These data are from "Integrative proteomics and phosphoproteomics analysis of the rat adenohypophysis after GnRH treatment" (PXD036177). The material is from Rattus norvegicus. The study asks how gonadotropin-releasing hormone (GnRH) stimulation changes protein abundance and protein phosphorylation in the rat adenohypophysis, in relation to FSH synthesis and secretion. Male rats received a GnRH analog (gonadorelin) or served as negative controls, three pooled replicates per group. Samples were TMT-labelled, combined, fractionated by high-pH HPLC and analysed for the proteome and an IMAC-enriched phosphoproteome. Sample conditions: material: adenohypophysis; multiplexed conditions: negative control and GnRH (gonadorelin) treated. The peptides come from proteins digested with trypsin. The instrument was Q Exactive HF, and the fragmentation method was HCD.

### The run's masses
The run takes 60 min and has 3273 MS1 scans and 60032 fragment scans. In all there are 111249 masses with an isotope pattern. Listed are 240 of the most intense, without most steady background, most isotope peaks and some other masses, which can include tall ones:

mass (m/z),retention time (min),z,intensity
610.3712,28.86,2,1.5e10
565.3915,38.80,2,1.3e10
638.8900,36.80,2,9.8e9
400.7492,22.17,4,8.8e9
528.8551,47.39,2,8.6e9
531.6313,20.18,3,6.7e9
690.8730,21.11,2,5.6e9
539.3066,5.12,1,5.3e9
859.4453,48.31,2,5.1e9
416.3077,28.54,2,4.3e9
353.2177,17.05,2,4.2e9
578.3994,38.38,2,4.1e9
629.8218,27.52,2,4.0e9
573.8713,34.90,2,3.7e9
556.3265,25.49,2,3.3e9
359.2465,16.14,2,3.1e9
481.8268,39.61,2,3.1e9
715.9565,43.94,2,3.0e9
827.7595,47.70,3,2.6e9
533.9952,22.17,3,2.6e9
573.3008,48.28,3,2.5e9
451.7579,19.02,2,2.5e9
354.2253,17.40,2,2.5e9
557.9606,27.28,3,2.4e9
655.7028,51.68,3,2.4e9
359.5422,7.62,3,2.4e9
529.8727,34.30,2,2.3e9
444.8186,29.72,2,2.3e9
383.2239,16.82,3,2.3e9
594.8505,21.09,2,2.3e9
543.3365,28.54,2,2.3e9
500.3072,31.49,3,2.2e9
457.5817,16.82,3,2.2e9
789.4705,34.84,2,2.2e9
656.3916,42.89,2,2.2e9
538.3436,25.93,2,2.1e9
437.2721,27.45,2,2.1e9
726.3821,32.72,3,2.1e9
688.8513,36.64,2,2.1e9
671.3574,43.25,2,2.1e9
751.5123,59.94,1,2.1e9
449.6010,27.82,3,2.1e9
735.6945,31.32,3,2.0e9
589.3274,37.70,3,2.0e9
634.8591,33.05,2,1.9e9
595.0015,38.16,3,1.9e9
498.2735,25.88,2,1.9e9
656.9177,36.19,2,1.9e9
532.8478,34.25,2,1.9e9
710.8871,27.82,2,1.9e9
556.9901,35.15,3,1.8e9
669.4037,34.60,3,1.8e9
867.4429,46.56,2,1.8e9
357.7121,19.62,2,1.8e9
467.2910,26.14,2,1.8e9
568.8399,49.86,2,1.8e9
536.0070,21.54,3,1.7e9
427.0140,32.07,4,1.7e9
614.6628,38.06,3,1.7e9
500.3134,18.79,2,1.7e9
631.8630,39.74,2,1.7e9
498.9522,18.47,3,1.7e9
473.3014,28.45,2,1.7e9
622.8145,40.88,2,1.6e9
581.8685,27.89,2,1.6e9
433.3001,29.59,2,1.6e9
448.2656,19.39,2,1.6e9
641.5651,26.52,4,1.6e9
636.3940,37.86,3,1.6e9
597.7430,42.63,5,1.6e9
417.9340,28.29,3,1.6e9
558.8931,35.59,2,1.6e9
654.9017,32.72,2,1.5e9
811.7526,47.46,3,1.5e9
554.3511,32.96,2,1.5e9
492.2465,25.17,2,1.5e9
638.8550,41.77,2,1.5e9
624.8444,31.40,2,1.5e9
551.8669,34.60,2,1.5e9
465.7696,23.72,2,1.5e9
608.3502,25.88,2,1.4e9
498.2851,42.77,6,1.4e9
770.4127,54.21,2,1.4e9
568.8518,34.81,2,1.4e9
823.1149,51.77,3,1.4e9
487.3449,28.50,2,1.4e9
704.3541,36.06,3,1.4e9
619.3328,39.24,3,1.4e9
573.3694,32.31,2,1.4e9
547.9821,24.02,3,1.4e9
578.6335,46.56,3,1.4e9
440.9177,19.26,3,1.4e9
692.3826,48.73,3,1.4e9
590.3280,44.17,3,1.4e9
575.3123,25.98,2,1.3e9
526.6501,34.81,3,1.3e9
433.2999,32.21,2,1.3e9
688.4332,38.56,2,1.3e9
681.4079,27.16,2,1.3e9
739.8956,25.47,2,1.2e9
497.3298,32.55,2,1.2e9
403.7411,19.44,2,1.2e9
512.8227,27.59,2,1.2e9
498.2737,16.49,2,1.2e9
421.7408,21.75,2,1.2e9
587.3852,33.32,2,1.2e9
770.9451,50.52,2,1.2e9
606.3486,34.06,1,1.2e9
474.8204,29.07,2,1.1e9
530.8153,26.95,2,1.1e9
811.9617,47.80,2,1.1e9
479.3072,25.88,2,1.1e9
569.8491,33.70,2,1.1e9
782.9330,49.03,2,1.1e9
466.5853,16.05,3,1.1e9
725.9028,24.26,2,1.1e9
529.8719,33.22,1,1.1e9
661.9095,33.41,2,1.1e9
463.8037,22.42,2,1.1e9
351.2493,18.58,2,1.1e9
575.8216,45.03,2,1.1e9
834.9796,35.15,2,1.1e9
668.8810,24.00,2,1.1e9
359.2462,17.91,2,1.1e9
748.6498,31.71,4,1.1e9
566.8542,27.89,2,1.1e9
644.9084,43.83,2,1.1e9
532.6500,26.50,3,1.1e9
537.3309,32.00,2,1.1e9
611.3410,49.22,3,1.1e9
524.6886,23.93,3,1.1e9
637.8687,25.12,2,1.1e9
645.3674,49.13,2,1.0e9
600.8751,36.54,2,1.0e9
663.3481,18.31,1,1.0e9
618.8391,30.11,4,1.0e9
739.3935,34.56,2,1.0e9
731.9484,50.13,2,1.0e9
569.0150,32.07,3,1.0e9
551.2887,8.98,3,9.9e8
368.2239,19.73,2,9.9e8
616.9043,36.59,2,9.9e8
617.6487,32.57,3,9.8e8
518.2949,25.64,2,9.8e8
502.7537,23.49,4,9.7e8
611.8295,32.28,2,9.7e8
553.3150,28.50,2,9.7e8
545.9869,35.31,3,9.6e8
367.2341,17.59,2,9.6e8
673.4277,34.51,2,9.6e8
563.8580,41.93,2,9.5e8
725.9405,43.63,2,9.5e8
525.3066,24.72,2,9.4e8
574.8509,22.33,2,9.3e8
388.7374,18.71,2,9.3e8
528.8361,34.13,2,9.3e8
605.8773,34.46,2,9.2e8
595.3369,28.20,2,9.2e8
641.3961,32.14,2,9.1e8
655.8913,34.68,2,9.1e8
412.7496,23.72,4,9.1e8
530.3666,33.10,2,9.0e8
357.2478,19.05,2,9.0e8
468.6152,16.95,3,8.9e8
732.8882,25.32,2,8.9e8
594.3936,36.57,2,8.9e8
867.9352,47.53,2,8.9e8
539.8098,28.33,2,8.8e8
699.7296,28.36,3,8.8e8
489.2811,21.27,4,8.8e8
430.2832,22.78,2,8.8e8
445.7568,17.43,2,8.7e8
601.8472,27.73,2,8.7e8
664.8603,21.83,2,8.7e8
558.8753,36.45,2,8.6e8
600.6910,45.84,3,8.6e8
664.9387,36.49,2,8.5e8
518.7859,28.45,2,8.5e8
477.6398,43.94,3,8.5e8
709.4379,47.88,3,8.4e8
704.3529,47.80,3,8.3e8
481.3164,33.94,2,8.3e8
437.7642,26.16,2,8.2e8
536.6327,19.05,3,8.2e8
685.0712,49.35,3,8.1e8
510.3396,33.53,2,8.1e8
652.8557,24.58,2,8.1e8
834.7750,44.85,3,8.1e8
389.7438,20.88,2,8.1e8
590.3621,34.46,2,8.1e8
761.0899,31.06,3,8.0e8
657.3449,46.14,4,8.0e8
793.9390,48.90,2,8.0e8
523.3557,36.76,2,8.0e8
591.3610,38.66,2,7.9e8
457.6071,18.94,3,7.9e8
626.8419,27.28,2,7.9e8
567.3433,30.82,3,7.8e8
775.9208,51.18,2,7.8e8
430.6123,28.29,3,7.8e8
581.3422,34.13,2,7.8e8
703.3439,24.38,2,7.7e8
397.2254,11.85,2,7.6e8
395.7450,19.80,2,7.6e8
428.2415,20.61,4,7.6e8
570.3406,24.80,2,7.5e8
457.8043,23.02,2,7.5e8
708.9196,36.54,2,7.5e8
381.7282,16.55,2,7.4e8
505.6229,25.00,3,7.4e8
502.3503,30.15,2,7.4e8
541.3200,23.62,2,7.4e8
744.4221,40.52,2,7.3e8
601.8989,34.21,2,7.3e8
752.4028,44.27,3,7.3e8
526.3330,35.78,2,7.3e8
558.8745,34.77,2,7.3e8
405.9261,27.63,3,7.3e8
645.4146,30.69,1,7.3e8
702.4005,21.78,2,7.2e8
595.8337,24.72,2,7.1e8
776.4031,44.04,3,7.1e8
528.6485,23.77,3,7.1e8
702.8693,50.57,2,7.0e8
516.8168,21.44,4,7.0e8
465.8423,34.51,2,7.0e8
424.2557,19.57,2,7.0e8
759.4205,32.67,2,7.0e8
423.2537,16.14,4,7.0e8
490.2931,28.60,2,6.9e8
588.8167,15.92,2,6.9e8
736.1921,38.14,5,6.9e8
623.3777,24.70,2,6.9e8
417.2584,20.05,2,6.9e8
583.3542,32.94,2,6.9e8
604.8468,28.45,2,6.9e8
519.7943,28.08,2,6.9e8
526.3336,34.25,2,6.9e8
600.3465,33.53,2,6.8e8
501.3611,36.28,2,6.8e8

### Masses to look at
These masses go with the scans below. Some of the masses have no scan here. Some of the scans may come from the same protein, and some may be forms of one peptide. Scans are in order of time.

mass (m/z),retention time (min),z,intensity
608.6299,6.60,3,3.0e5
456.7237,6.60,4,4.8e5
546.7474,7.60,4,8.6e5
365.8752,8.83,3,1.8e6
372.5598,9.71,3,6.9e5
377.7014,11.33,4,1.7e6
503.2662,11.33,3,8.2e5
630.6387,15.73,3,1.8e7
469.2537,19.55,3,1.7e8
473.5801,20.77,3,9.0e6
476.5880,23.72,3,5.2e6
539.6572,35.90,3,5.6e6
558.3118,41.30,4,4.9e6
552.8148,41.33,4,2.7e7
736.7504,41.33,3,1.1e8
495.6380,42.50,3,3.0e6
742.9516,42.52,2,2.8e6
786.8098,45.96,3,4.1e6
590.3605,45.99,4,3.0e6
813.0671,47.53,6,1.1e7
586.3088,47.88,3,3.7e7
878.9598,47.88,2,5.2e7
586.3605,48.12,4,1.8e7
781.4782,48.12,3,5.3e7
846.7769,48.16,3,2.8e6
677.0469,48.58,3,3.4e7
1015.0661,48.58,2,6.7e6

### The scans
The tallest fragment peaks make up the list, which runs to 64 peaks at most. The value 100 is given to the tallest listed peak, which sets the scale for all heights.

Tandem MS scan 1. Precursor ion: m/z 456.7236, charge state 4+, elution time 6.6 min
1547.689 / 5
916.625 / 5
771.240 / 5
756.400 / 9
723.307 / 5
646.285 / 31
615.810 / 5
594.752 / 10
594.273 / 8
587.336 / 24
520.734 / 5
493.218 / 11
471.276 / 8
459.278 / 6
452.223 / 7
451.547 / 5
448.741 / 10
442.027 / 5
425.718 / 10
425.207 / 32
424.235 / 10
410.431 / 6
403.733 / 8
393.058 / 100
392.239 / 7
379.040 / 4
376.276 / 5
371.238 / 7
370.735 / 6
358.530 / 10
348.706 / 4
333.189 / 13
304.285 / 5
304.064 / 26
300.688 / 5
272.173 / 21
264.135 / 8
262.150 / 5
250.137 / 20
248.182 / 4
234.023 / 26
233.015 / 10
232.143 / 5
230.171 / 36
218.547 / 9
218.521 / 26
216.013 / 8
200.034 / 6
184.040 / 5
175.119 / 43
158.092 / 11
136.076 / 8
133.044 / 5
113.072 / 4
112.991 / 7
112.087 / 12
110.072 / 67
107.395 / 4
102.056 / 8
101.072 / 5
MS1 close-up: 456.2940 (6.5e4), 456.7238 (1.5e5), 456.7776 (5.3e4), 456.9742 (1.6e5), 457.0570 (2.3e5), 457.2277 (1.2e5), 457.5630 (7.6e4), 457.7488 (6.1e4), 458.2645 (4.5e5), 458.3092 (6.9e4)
Proposed peptide: (+229.16)-C(+57.02)HK(+229.16)GC(+57.02)ETC(+57.02)TGR
Match confidence: 99%
Protein: Proprotein convertase subtilisin/kexin type 6 (Pcsk6, Q63415)
Interpreted peaks: 102.056: Imm-E; 110.072: Imm-H; 112.087: Imm-R-17; 133.044: Imm-C(cam); 158.092: y1-17; 175.119: y1; 230.171: cleaved tag; 232.143: y2; 264.135: b2^2+; 333.189: y3; 452.223: prec-18^4+; 471.276: b4^2+; 493.218: y4; 594.273: y5; 615.810: b6^2+; 723.307: y6

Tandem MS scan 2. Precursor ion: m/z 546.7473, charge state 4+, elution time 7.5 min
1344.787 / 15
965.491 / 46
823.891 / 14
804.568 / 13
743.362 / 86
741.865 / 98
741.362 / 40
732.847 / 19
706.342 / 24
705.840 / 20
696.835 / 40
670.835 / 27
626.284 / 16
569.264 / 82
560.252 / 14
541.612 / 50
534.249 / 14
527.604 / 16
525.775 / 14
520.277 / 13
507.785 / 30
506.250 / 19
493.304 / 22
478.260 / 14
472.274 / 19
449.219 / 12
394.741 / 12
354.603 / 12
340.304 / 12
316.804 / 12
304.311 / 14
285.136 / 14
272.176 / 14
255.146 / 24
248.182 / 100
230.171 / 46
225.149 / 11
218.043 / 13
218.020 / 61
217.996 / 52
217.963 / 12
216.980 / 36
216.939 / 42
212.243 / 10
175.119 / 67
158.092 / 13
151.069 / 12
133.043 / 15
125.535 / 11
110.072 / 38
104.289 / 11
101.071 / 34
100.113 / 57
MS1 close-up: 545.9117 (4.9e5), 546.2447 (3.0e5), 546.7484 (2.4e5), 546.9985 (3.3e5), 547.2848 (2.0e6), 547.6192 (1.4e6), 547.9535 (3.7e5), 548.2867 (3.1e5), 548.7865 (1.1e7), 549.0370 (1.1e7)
Proposed peptide: unidentified

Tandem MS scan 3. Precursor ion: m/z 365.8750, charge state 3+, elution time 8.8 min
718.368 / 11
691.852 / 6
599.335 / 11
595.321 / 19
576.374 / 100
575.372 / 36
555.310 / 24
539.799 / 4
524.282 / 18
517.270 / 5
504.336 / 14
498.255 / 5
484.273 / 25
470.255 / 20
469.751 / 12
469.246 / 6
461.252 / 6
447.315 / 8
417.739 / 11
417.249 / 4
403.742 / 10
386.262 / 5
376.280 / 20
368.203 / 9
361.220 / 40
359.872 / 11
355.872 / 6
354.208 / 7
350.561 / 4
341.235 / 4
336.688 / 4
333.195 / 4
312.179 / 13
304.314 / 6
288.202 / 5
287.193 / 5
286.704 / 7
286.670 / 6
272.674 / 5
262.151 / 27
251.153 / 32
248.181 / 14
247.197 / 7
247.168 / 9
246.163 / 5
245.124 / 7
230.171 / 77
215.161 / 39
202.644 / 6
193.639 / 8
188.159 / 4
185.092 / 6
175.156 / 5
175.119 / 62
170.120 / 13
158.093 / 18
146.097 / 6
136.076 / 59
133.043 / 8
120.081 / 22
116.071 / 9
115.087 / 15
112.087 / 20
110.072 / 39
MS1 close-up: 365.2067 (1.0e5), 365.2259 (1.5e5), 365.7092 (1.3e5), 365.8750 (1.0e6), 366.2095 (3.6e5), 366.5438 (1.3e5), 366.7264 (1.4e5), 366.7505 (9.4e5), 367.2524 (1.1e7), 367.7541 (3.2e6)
Proposed peptide: (+229.16)-RDAYVSR
Match confidence: 99%
Protein: Glutathione reductase (Gsr, P70619)
Interpreted peaks: 112.087: Imm-R-17; 136.076: Imm-Y; 158.093: y1-17; 175.119: y1; 193.639: b1^2+; 230.171: cleaved tag; 245.124: y2-17; 251.153: b2^2+; 262.151: y2; 286.670: b3^2+; 359.872: prec-18^3+; 361.220: y3; 368.203: b4^2+; 417.739: b5^2+; 461.252: b6^2+; 484.273: b2-17; 524.282: y4; 555.310: b3-17; 595.321: y5; 718.368: b4-17

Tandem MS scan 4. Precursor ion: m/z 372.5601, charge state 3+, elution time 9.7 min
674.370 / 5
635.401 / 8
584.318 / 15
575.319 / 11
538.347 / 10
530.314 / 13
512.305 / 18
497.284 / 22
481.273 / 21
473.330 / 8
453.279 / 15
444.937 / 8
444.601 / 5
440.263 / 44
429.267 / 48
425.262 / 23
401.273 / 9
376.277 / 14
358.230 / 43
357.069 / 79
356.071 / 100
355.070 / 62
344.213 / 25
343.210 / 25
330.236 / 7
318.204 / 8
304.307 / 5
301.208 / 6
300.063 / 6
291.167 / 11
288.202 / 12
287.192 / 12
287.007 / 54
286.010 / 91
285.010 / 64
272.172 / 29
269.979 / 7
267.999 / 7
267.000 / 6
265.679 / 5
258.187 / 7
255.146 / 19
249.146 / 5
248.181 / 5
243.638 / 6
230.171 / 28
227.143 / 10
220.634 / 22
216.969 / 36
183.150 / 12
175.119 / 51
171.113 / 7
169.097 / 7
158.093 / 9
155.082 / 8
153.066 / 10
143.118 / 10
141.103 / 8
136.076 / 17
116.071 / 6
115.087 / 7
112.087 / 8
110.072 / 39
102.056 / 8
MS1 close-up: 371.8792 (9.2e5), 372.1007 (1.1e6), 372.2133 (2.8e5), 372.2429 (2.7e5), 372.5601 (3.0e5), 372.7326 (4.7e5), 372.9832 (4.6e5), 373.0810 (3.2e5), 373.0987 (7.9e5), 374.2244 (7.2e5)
Proposed peptide: (+229.16)-NHPLHIR
Match confidence: 99%
Protein: 2-hydroxyacyl-CoA lyase 2 (Ilvbl, A6K931)
Interpreted peaks: 110.072: Imm-H; 112.087: Imm-R-17; 158.093: y1-17; 175.119: y1; 230.171: cleaved tag; 288.202: y2; 318.204: y5^2+; 344.213: b1; 425.262: y3; 453.279: a2; 481.273: b2; 538.347: y4; 635.401: y5
Likely also present: (+229.16)-GAATSGPAPR, 3+, precursor 371.88. Ions: 272.172: y2; 343.210: y3; 358.230: b2; 429.267: b3; 440.263: y4; 497.284: y5; 530.314: b4; 584.318: y6; 674.370: b6

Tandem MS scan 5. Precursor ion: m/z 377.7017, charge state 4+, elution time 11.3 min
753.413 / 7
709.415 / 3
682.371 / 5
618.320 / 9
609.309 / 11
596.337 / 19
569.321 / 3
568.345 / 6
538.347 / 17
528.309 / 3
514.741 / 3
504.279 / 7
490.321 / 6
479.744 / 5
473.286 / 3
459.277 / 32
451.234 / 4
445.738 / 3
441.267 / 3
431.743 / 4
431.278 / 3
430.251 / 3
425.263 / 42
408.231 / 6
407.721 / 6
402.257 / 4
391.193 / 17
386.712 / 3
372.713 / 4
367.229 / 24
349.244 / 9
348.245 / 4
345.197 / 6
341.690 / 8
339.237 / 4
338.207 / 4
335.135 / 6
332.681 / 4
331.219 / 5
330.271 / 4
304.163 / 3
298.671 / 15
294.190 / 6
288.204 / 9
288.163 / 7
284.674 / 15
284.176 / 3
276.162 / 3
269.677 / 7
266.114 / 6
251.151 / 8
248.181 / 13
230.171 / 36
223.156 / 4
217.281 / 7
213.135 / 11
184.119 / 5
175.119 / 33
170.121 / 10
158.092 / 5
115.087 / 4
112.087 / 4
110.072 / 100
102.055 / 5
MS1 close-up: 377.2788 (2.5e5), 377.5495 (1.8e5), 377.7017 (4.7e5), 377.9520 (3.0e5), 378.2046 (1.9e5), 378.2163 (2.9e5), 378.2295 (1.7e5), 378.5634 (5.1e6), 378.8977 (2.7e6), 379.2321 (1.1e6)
Proposed peptide: (+229.16)-HLSDAHNISER
Match confidence: 99%
Protein: Zinc finger protein 131 (Zfp131, F7FPM3)
Interpreted peaks: 102.055: Imm-E; 110.072: Imm-H; 112.087: Imm-R-17; 158.092: y1-17; 175.119: y1; 184.119: b1^2+; 230.171: cleaved tag; 284.176: b3^2+; 304.163: y2; 332.681: b4-18^2+; 339.237: a1; 341.690: b4^2+; 367.229: b1; 391.193: y3; 445.738: b6^2+; 504.279: y4; 514.741: y9^2+; 618.320: y5; 682.371: b4; 753.413: b5

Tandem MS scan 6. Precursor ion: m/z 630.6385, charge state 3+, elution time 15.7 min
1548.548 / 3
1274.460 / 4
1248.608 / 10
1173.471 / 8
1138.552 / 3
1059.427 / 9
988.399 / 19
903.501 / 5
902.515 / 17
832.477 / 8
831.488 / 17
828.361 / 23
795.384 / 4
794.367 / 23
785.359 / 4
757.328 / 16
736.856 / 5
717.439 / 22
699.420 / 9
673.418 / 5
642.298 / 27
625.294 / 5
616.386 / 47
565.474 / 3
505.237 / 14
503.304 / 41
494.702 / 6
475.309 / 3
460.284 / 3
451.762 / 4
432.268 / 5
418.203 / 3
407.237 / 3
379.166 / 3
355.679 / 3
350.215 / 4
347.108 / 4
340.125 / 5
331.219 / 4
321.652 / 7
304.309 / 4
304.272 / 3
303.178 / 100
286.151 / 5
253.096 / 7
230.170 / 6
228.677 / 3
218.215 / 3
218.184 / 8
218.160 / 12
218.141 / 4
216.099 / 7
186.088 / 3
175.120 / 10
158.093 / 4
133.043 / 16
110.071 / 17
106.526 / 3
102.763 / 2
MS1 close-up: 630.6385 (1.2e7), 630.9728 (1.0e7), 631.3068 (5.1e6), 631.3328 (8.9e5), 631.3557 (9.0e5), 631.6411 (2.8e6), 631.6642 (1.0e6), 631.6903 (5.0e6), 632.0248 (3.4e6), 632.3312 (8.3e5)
Proposed peptide: (+229.16)-TTALTNAC(+57.02)ADHSDQR
Match confidence: 99%
Protein: Proprotein convertase subtilisin/kexin type 6 (Pcsk6, Q63415)
Interpreted peaks: 110.071: Imm-H; 133.043: Imm-C(cam); 158.093: y1-17; 175.120: y1; 186.088: int. NA; 216.099: int. TN; 230.170: cleaved tag; 253.096: int. DH; 286.151: y2-17; 303.178: y2; 321.652: y5^2+; 331.219: b1; 340.125: int. DHS; 379.166: y6^2+; 418.203: y3; 432.268: b2; 475.309: a3; 494.702: y8^2+; 503.304: b3; 505.237: y4; 616.386: b4; 642.298: y5; 699.420: b5-18; 717.439: b5; 736.856: b12^2+; 757.328: y6; 785.359: b13-18^2+; 794.367: b13^2+; 828.361: y7; 831.488: b6; 902.515: b7; 988.399: y8; 1059.427: y9; 1173.471: y10; 1248.608: b10

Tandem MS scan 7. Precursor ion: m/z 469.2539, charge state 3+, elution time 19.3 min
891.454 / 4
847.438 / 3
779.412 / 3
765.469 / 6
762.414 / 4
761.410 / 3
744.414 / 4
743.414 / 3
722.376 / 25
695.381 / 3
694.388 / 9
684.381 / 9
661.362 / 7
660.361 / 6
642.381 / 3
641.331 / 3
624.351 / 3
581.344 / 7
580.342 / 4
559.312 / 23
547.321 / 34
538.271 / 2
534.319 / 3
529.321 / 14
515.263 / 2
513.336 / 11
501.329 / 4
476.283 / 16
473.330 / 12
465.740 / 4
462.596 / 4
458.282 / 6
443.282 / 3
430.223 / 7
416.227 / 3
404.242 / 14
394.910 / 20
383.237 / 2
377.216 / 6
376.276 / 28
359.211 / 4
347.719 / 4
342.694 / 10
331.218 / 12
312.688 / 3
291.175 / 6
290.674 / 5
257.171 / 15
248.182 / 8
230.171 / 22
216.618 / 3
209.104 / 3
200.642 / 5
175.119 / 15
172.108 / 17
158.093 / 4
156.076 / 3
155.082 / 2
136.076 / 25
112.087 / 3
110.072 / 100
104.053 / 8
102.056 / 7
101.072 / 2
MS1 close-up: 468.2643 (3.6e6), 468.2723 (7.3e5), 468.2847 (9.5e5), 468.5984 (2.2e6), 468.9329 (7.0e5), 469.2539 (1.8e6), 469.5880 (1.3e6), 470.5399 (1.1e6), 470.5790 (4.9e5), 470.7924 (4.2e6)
Proposed peptide: (+229.16)-TPMYHAVTTR
Match confidence: 99%
Protein: Glutathione reductase (Gsr, P70619)
Interpreted peaks: 104.053: Imm-M; 110.072: Imm-H; 112.087: Imm-R-17; 136.076: Imm-Y; 158.093: y1-17; 175.119: y1; 209.104: int. HA; 230.171: cleaved tag; 331.218: b1; 342.694: y6^2+; 377.216: y3; 430.223: b5^2+; 465.740: b6^2+; 476.283: y4; 538.271: y9^2+; 547.321: y5; 559.312: b3; 684.381: y6; 722.376: b4; 847.438: y7

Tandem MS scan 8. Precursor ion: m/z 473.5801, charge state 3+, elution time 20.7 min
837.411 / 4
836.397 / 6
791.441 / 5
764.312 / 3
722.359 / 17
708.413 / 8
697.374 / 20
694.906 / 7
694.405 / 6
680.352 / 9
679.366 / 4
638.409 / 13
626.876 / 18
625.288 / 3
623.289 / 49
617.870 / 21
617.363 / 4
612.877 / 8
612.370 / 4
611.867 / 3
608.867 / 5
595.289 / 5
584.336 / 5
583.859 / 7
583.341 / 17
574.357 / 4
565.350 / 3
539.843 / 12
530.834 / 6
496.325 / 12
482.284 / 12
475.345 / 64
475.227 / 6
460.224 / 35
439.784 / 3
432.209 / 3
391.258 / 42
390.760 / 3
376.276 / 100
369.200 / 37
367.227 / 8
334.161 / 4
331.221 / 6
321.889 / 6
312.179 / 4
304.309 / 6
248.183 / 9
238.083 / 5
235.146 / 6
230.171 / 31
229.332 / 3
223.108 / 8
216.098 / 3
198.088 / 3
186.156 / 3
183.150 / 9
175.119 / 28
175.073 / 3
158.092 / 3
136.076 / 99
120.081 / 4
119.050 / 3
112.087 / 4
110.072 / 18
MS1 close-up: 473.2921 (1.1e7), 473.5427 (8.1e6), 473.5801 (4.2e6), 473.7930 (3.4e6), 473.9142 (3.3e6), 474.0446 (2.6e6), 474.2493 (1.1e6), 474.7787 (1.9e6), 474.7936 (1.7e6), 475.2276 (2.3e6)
Proposed peptide: (+229.16)-DN(+0.98)YVNTIGHR
Match confidence: 98%
Protein: Enoyl-CoA delta isomerase 1, mitochondrial (Eci1, P23965)
Interpreted peaks: 110.072: Imm-H; 112.087: Imm-R-17; 136.076: Imm-Y; 158.092: y1-17; 175.119: y1; 198.088: int. NT-18; 216.098: int. NT; 230.171: cleaved tag; 312.179: y2; 369.200: y3; 460.224: b2; 482.284: y4; 595.289: a3; 623.289: b3; 679.366: y6-18; 680.352: y6-17; 697.374: y6; 722.359: b4; 836.397: b5

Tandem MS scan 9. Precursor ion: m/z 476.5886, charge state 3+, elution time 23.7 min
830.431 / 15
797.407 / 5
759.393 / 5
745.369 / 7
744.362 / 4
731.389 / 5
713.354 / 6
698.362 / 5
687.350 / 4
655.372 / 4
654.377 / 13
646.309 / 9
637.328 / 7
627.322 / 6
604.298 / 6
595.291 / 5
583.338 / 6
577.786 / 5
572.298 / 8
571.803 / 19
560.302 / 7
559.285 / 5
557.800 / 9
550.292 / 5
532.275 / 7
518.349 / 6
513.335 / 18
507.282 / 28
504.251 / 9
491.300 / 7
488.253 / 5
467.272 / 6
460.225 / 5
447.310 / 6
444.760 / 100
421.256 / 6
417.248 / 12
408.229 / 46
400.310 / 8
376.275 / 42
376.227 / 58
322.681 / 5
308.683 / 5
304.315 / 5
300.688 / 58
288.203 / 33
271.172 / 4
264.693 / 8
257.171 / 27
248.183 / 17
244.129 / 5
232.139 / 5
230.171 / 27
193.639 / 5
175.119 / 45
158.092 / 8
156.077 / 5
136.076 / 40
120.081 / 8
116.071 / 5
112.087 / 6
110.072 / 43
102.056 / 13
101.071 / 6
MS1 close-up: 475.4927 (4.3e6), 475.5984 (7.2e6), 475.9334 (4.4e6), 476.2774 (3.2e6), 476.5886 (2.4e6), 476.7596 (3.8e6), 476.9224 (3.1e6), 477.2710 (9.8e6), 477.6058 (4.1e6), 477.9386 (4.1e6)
Proposed peptide: (+229.16)-REEAYEFVR
Match confidence: 99%
Protein: RCG36843 (Naa16, A6HTY9)
Interpreted peaks: 102.056: Imm-E; 112.087: Imm-R-17; 120.081: Imm-F; 136.076: Imm-Y; 158.092: y1-17; 175.119: y1; 193.639: b1^2+; 230.171: cleaved tag; 322.681: b3^2+; 421.256: y3; 504.251: b6^2+; 550.292: y4; 577.786: b7^2+; 627.322: b8^2+; 698.362: b4-17; 713.354: y5

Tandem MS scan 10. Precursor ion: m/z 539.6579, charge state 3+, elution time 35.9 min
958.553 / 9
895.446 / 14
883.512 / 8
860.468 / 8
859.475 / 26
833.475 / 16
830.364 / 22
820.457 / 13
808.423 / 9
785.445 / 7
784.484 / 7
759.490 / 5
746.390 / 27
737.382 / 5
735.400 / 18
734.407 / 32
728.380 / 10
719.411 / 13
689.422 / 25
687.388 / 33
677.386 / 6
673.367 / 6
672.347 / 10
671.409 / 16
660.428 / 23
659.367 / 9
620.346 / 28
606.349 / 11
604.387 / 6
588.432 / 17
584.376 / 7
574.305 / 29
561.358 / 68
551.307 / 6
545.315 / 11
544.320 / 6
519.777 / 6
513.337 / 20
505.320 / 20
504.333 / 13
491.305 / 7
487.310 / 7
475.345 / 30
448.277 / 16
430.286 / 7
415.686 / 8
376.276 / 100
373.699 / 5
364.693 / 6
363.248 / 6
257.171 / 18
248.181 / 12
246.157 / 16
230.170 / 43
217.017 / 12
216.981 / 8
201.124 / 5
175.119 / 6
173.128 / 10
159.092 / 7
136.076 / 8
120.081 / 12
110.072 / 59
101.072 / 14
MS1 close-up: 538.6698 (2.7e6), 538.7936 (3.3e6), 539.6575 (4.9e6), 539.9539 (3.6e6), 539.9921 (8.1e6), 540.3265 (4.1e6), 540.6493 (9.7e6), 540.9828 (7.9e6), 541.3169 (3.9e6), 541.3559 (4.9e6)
Proposed peptide: (+229.16)-GFTAAGVLSAHK(+229.16)
Match confidence: 99%
Protein: Pyrroline-5-carboxylate reductase 2 (Pycr2, Q6AY23)
Interpreted peaks: 110.072: Imm-H; 120.081: Imm-F; 230.170: cleaved tag; 257.171: y2^2+; 376.276: y1; 513.337: y2; 584.376: y3; 606.349: b4; 659.367: b5-18; 671.409: y4; 677.386: b5; 734.407: b6; 784.484: y5; 833.475: b7

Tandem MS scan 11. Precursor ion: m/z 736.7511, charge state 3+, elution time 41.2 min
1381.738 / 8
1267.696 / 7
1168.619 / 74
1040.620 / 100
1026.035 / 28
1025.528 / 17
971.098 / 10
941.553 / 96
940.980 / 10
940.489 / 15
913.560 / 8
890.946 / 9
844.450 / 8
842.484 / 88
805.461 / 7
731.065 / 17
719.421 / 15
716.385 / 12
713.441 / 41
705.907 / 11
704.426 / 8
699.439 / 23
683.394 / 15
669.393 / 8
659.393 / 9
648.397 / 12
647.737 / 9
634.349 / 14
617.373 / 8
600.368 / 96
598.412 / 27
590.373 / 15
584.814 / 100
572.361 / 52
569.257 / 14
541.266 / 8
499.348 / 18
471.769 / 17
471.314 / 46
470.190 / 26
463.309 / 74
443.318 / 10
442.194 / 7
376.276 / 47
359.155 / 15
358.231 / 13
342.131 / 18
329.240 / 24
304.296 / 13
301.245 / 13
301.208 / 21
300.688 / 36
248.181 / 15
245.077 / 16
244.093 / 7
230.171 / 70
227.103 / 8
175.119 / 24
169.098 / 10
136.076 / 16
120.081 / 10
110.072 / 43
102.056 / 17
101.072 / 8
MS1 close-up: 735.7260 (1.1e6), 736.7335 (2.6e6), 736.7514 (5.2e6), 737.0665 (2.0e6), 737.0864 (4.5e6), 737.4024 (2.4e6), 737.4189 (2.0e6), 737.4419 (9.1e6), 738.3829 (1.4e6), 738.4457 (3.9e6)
Proposed peptide: (+229.16)-VGLVDEVVPEDQVHSK(+229.16)
Match confidence: 99%
Protein: Enoyl-CoA delta isomerase 1, mitochondrial (Eci1, P23965)
Interpreted peaks: 101.072: Imm-Q; 102.056: Imm-E; 110.072: Imm-H; 227.103: int. PE; 230.171: cleaved tag; 244.093: int. DQ; 245.077: int. DE; 300.688: y3^2+; 301.245: a1; 329.240: b1; 342.131: int. PED; 376.276: y1; 463.309: y2; 470.190: int. PEDQ; 471.769: y6^2+; 499.348: b3; 569.257: int. PEDQV; 584.814: y8^2+; 598.412: b4; 600.368: y3; 634.349: y9^2+; 699.439: y4; 713.441: b5; 842.484: b6; 913.560: a7; 941.553: b7; 1040.620: b8; 1168.619: y8; 1267.696: y9; 1381.738: b11

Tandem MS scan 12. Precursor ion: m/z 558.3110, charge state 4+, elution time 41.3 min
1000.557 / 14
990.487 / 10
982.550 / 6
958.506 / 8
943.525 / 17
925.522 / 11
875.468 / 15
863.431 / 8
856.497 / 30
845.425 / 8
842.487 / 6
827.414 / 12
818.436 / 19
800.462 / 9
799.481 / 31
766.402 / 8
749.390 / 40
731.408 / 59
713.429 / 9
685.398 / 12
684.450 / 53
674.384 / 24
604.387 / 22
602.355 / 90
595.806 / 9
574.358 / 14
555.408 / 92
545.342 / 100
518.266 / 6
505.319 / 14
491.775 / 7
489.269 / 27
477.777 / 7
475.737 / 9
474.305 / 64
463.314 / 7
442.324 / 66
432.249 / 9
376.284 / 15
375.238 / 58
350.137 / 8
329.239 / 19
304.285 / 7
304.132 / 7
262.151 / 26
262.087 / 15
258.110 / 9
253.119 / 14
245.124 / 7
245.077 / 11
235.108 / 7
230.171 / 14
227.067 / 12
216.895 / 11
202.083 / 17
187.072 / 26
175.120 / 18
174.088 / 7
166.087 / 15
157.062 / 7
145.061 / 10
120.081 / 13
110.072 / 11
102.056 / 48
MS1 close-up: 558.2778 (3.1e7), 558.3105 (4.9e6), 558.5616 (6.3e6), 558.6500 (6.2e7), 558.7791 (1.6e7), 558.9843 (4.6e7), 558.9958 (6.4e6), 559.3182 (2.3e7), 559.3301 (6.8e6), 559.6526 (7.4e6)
Proposed peptide: unidentified

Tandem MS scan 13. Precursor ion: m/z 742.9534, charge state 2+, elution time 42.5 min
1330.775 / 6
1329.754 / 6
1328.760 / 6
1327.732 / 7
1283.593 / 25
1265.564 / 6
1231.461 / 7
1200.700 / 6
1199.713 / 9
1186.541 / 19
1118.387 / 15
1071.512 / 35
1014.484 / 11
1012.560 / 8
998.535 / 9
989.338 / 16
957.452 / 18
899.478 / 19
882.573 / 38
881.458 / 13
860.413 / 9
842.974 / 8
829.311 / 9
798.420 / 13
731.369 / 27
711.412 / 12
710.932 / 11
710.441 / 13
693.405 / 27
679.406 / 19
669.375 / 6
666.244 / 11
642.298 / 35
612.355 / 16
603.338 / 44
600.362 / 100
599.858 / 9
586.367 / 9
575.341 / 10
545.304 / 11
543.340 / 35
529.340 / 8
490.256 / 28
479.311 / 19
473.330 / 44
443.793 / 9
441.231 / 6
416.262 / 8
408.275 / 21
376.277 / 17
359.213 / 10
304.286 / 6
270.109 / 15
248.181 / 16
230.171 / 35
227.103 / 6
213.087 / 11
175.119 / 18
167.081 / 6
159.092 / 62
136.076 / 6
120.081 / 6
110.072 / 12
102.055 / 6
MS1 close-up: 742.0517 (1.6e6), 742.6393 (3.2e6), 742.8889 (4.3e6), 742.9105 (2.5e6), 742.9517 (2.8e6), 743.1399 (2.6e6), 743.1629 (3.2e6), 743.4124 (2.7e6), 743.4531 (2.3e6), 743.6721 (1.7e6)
Proposed peptide: (+229.16)-EMIPAQLPK(+229.16)
Match confidence: 99%
Protein: 2-hydroxyacyl-CoA lyase 2 (Ilvbl, A6K931)
Interpreted peaks: 102.055: Imm-E; 230.171: cleaved tag; 359.213: b1; 376.277: y1; 473.330: y2; 490.256: b2; 575.341: a3; 603.338: b3; 882.573: y6; 899.478: b6; 1012.560: b7
Likely also present: (+229.16)-DGPLGETVLEC(+57.02)YNC(+57.02)GC(+57.02)R, 3+, precursor 743.67. Ions: 175.119: y1; 612.355: b4; 666.244: y5; 669.375: b5; 798.420: b6; 829.311: y6; 989.338: y7; 998.535: b8; 1118.387: y8; 1231.461: y9

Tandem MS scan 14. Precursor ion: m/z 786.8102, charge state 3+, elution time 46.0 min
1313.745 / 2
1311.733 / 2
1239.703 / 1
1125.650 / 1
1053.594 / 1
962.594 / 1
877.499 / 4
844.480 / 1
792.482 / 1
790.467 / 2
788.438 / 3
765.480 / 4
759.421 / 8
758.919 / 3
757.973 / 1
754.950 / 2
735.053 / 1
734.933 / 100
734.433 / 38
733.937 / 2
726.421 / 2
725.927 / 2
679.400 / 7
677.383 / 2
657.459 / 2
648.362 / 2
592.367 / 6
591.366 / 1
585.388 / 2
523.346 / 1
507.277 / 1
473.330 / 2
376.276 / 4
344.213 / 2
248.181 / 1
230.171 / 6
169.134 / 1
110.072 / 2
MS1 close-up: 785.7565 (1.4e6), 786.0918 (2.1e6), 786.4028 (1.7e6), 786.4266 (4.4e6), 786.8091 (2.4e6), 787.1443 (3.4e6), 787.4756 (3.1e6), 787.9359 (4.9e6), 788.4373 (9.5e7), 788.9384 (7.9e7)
Proposed peptide: (+229.16)-LSAM(+15.99)PVPFTPELK(+229.16)PK(+229.16)
Match confidence: 90%
Protein: High mobility group nucleosome-binding domain-containing protein 5 (Hmgn5, B4F777)
Interpreted peaks: 230.171: cleaved tag; 376.276: y1; 473.330: y2; 585.388: y6^2+; 648.362: b4; 757.973: y9^2+; 765.480: prec-64^3+; 844.480: b6; 1125.650: b9-64

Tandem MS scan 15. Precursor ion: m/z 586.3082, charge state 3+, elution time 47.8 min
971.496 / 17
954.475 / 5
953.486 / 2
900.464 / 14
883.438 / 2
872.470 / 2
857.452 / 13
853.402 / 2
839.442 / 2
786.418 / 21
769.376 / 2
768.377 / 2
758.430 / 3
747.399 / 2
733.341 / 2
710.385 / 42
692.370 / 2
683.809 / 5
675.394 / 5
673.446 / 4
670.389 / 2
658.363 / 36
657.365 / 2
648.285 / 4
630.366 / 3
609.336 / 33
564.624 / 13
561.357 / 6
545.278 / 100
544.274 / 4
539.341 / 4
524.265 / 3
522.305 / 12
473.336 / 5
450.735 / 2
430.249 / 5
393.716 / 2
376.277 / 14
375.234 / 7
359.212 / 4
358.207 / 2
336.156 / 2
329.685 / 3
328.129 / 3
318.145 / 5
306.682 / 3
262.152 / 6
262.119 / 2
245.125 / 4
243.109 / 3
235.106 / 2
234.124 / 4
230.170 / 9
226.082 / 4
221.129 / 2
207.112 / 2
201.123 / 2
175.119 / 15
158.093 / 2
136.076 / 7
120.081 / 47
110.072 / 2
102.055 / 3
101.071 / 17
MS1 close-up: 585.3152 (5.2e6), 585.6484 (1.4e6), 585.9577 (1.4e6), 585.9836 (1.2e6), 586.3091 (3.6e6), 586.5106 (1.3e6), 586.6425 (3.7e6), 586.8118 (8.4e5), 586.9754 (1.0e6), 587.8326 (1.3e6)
Proposed peptide: (+229.16)-EADIQNFTSFISR
Match confidence: 99%
Protein: Enoyl-CoA delta isomerase 1, mitochondrial (Eci1, P23965)
Interpreted peaks: 101.071: Imm-Q; 102.055: Imm-E; 120.081: Imm-F; 158.093: y1-17; 175.119: y1; 201.123: int. IS; 207.112: int. SF-28; 230.170: cleaved tag; 234.124: int. NF-28; 235.106: int. SF; 243.109: int. QN; 245.125: y2-17; 262.119: int. NF; 262.152: y2; 318.145: int. FTS-18; 336.156: int. FTS; 358.207: y3-17; 359.212: b1; 375.234: y3; 430.249: b2; 522.305: y4; 545.278: b3; 609.336: y5; 630.366: a4; 658.363: b4; 692.370: y6-18; 710.385: y6; 758.430: a5; 786.418: b5; 839.442: y7-18; 857.452: y7; 872.470: a6; 883.438: b6-17; 900.464: b6; 953.486: y8-18; 954.475: y8-17; 971.496: y8

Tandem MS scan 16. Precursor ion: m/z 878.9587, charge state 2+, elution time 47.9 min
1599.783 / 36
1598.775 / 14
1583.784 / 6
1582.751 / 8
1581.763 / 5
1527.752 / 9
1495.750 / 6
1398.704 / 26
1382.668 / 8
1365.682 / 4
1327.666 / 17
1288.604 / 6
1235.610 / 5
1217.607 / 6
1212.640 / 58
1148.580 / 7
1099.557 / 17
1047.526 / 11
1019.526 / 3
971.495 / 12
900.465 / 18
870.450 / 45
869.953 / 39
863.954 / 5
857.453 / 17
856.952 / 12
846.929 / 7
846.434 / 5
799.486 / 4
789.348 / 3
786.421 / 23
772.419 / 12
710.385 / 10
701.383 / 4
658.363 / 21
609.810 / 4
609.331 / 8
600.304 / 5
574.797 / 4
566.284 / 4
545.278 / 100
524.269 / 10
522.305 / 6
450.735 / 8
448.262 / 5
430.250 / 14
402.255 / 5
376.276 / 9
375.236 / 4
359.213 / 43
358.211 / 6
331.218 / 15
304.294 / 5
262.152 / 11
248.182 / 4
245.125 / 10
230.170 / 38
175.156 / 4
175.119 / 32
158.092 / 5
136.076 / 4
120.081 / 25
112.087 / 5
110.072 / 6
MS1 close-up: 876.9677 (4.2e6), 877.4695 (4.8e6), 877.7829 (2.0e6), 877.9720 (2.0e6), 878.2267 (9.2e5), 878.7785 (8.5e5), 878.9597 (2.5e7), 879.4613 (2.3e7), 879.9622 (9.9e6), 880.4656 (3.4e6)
The same neutral mass as scan 15, in a different charge state and at about the same time. Shared peaks include scan 15's y1, y2, y3, y4, y5, y6, y7 and y8.
Proposed peptide: (+229.16)-EADIQNFTSFISR
Match confidence: 99%
Protein: Enoyl-CoA delta isomerase 1, mitochondrial (Eci1, P23965)
Interpreted peaks: 112.087: Imm-R-17; 120.081: Imm-F; 158.092: y1-17; 175.119: y1; 230.170: cleaved tag; 245.125: y2-17; 262.152: y2; 331.218: a1; 358.211: y3-17; 359.213: b1; 375.236: y3; 402.255: a2; 430.250: b2; 522.305: y4; 545.278: b3; 609.331: y5; 658.363: b4; 710.385: y6; 786.421: b5; 857.453: y7; 869.953: prec-18^2+; 870.450: prec-17^2+; 900.465: b6; 971.495: y8; 1047.526: b7; 1099.557: y9; 1148.580: b8; 1212.640: y10; 1217.607: b9-18; 1235.610: b9; 1327.666: y11; 1398.704: y12

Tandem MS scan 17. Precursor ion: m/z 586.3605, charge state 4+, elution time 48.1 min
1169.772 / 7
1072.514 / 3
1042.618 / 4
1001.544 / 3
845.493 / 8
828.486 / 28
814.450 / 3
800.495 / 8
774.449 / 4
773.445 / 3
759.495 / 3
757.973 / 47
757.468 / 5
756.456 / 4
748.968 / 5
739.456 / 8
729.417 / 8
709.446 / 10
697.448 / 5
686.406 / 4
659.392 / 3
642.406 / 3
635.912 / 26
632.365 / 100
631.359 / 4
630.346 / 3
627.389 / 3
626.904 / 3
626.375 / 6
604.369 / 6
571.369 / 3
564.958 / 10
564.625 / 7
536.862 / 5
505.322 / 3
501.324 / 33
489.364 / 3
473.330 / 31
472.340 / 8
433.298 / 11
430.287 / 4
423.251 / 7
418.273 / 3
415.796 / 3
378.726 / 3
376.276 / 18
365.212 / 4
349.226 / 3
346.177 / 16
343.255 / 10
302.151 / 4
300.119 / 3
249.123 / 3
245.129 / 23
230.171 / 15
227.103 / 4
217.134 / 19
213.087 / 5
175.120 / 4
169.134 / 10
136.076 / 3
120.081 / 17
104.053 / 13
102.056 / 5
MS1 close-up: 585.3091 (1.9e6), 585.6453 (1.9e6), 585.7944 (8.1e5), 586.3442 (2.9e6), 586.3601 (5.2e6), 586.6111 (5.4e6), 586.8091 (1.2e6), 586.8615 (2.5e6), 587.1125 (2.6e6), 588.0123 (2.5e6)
Against scan 14, the neutral mass is about 16.00 Da lighter. Shared peaks include that scan's y1, y2 and y9^2+. Moved by the same mass: scan 14's b4 to 632.365, b6 to 828.486.
Proposed peptide: (+229.16)-LSAMPVPFTPELK(+229.16)PK(+229.16)
Match confidence: 99%
Protein: High mobility group nucleosome-binding domain-containing protein 5 (Hmgn5, B4F777)
Interpreted peaks: 102.056: Imm-E; 104.053: Imm-M; 120.081: Imm-F; 217.134: int. PF-28; 227.103: int. PE; 230.171: cleaved tag; 245.129: int. PF; 249.123: int. FT; 343.255: b1; 346.177: int. PFT; 376.276: y1; 415.796: y3^2+; 430.287: b2; 472.340: y4^2+; 473.330: y2; 501.324: b3; 536.862: y5^2+; 604.369: a4; 626.904: y7-18^2+; 632.365: b4; 635.912: y7^2+; 697.448: int. PELK(+229.16); 709.446: y8^2+; 729.417: b5; 748.968: y9-18^2+; 757.973: y9^2+; 800.495: a6; 828.486: b6; 1169.772: y6

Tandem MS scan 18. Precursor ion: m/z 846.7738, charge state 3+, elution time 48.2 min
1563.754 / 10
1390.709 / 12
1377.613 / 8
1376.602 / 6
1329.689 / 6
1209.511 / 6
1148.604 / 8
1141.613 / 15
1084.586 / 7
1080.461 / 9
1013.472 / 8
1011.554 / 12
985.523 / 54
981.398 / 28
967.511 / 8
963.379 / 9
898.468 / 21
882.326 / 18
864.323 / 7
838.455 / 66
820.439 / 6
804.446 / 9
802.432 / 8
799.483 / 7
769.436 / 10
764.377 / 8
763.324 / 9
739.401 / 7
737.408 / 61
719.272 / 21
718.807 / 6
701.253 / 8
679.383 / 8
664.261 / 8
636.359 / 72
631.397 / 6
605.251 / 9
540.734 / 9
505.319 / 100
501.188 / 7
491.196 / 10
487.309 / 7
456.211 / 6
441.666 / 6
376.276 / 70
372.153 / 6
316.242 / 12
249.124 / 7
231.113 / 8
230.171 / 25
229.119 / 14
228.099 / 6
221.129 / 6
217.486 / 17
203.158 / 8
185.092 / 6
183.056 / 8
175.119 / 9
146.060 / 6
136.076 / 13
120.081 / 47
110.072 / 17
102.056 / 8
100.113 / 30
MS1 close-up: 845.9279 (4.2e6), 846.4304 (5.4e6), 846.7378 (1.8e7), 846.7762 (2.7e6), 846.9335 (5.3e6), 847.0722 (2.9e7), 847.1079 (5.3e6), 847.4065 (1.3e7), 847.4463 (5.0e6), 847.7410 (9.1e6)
Proposed peptide: (+229.16)-EANLFQESLEHIETYEK(+229.16)
Match confidence: 99%
Protein: RCG36843 (Naa16, A6HTY9)
Interpreted peaks: 102.056: Imm-E; 110.072: Imm-H; 120.081: Imm-F; 136.076: Imm-Y; 230.171: cleaved tag; 376.276: y1; 487.309: y2-18; 505.319: y2; 739.401: y10^2+; 764.377: b11^2+; 769.436: y4; 804.446: b5; 898.468: y5; 1011.554: y6; 1148.604: y7; 1390.709: b10

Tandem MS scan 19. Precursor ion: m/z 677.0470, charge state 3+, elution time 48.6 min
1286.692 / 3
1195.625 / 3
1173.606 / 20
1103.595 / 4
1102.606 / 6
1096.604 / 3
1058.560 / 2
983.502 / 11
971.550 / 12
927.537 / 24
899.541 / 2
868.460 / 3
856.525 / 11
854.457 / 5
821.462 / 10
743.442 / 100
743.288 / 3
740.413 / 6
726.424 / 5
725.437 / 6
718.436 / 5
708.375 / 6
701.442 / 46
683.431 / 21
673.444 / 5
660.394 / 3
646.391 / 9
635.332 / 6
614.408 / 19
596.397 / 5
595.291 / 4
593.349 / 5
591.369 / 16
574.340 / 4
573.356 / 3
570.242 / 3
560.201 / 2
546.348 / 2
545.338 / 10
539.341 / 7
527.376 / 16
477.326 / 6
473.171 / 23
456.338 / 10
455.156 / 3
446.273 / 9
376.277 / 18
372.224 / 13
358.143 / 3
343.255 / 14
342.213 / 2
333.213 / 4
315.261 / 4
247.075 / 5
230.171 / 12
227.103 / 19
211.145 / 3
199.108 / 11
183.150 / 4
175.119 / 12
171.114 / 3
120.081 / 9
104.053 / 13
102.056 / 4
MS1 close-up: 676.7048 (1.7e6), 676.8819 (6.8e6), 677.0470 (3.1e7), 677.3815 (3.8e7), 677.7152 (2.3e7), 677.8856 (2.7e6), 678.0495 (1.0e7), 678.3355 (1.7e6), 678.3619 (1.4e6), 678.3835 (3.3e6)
Proposed peptide: (+229.16)-IIASSPEMDLPTVSALR
Match confidence: 99%
Protein: Pyrroline-5-carboxylate reductase 2 (Pycr2, Q6AY23)
Interpreted peaks: 102.056: Imm-E; 104.053: Imm-M; 171.114: int. PT-28; 175.119: y1; 183.150: int. LP-28; 199.108: int. PT; 211.145: int. LP; 227.103: int. PE; 230.171: cleaved tag; 247.075: int. MD; 315.261: a1; 342.213: y3-17; 343.255: b1; 358.143: int. PEM; 372.224: y7^2+; 446.273: y4; 456.338: b2; 473.171: int. PEMD; 527.376: b3; 545.338: y5; 596.397: b4-18; 614.408: b4; 646.391: y6; 673.444: a5; 683.431: b5-18; 701.442: b5; 725.437: y7-18; 743.442: y7; 856.525: y8; 899.541: a7; 927.537: b7; 971.550: y9; 1173.606: b9; 1286.692: b10

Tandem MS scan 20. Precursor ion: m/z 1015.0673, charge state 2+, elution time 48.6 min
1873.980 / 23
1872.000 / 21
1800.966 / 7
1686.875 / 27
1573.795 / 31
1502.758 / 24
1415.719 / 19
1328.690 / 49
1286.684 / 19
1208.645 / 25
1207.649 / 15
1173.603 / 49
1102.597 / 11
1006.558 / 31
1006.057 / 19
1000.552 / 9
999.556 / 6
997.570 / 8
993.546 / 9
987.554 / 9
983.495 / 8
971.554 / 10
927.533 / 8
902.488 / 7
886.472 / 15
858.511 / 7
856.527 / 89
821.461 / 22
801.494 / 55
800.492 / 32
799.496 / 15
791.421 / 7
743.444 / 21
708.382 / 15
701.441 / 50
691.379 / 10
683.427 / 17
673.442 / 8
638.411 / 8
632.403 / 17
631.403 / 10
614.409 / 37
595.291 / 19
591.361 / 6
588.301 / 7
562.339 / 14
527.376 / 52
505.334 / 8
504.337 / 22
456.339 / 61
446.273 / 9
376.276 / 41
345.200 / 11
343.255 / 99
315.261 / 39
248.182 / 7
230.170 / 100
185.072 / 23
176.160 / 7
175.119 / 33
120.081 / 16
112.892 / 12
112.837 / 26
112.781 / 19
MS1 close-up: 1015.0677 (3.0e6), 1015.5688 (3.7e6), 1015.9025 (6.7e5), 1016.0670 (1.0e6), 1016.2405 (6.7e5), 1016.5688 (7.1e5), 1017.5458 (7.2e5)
Same neutral mass as scan 19, in a different charge state and at about the same time. The peaks in common include scan 19's b7, b9, b10, y1, y4, y7, y8 and y9.
Proposed peptide: (+229.16)-IIASSPEMDLPTVSALR
Match confidence: 99%
Protein: Pyrroline-5-carboxylate reductase 2 (Pycr2, Q6AY23)
Interpreted peaks: 175.119: y1; 230.170: cleaved tag; 315.261: a1; 343.255: b1; 446.273: y4; 456.339: b2; 527.376: b3; 614.409: b4; 673.442: a5; 683.427: b5-18; 701.441: b5; 743.444: y7; 856.527: y8; 927.533: b7; 971.554: y9; 1006.057: prec-18^2+; 1006.558: prec-17^2+; 1102.597: y10; 1173.603: b9; 1286.684: b10; 1328.690: y12; 1415.719: y13; 1502.758: y14; 1573.795: y15; 1686.875: y16

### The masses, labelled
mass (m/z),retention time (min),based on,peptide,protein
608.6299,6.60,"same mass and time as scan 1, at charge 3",(+229.16)-C(+57.02)HK(+229.16)GC(+57.02)ETC(+57.02)TGR,Pcsk6
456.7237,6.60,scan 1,(+229.16)-C(+57.02)HK(+229.16)GC(+57.02)ETC(+57.02)TGR,Pcsk6
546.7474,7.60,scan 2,unknown,-
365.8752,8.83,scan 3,(+229.16)-RDAYVSR,Gsr
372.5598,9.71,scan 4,(+229.16)-NHPLHIR,Ilvbl
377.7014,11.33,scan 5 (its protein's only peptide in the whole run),(+229.16)-HLSDAHNISER,Zfp131 (rests on one peptide)
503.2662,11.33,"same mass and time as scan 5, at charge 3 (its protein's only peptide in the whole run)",(+229.16)-HLSDAHNISER,Zfp131 (rests on one peptide)
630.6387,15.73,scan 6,(+229.16)-TTALTNAC(+57.02)ADHSDQR,Pcsk6
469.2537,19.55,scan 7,(+229.16)-TPMYHAVTTR,Gsr
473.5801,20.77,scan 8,(+229.16)-DN(+0.98)YVNTIGHR,Eci1
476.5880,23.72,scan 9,(+229.16)-REEAYEFVR,Naa16
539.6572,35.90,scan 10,(+229.16)-GFTAAGVLSAHK(+229.16),Pycr2
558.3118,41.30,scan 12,unknown,-
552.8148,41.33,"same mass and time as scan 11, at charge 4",(+229.16)-VGLVDEVVPEDQVHSK(+229.16),Eci1
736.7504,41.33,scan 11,(+229.16)-VGLVDEVVPEDQVHSK(+229.16),Eci1
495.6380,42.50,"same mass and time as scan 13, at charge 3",(+229.16)-EMIPAQLPK(+229.16),Ilvbl
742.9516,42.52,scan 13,(+229.16)-EMIPAQLPK(+229.16),Ilvbl
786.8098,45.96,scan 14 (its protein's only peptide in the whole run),(+229.16)-LSAM(+15.99)PVPFTPELK(+229.16)PK(+229.16),Hmgn5 (rests on one peptide)
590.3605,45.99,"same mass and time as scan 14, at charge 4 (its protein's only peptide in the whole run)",(+229.16)-LSAM(+15.99)PVPFTPELK(+229.16)PK(+229.16),Hmgn5 (rests on one peptide)
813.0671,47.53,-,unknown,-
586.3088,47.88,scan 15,(+229.16)-EADIQNFTSFISR,Eci1
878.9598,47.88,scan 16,(+229.16)-EADIQNFTSFISR,Eci1
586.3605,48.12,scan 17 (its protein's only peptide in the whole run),(+229.16)-LSAMPVPFTPELK(+229.16)PK(+229.16),Hmgn5 (rests on one peptide)
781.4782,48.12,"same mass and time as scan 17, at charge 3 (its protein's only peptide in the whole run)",(+229.16)-LSAMPVPFTPELK(+229.16)PK(+229.16),Hmgn5 (rests on one peptide)
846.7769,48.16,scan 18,(+229.16)-EANLFQESLEHIETYEK(+229.16),Naa16
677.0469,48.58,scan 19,(+229.16)-IIASSPEMDLPTVSALR,Pycr2
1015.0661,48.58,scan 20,(+229.16)-IIASSPEMDLPTVSALR,Pycr2

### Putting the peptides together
- Scans 1 and 6: 2 peptides of Proprotein convertase subtilisin/kexin type 6 (Pcsk6, Q63415). These scans cover residues 502-516 and 717-727 of its 937 residues.
- Scans 3 and 7: 2 peptides of Glutathione reductase (Gsr, P70619). These scans cover residues 45-51 and 350-359 of its 424 residues.
- Scans 4 and 13: 2 peptides of 2-hydroxyacyl-CoA lyase 2 (Ilvbl, A6K931). These scans cover residues 262-270 and 368-374 of its 672 residues.
- Scans 8, 11, 15 and 16: 3 peptides of Enoyl-CoA delta isomerase 1, mitochondrial (Eci1, P23965). These scans cover residues 178-187, 207-222 and 258-270 of its 289 residues.
- Scans 9 and 18: 2 peptides of RCG36843 (Naa16, A6HTY9). These scans cover residues 62-70 and 202-218 of its 864 residues.
- Scans 10, 19 and 20: 2 peptides of Pyrroline-5-carboxylate reductase 2 (Pycr2, Q6AY23). These scans cover residues 18-46 of its 320 residues.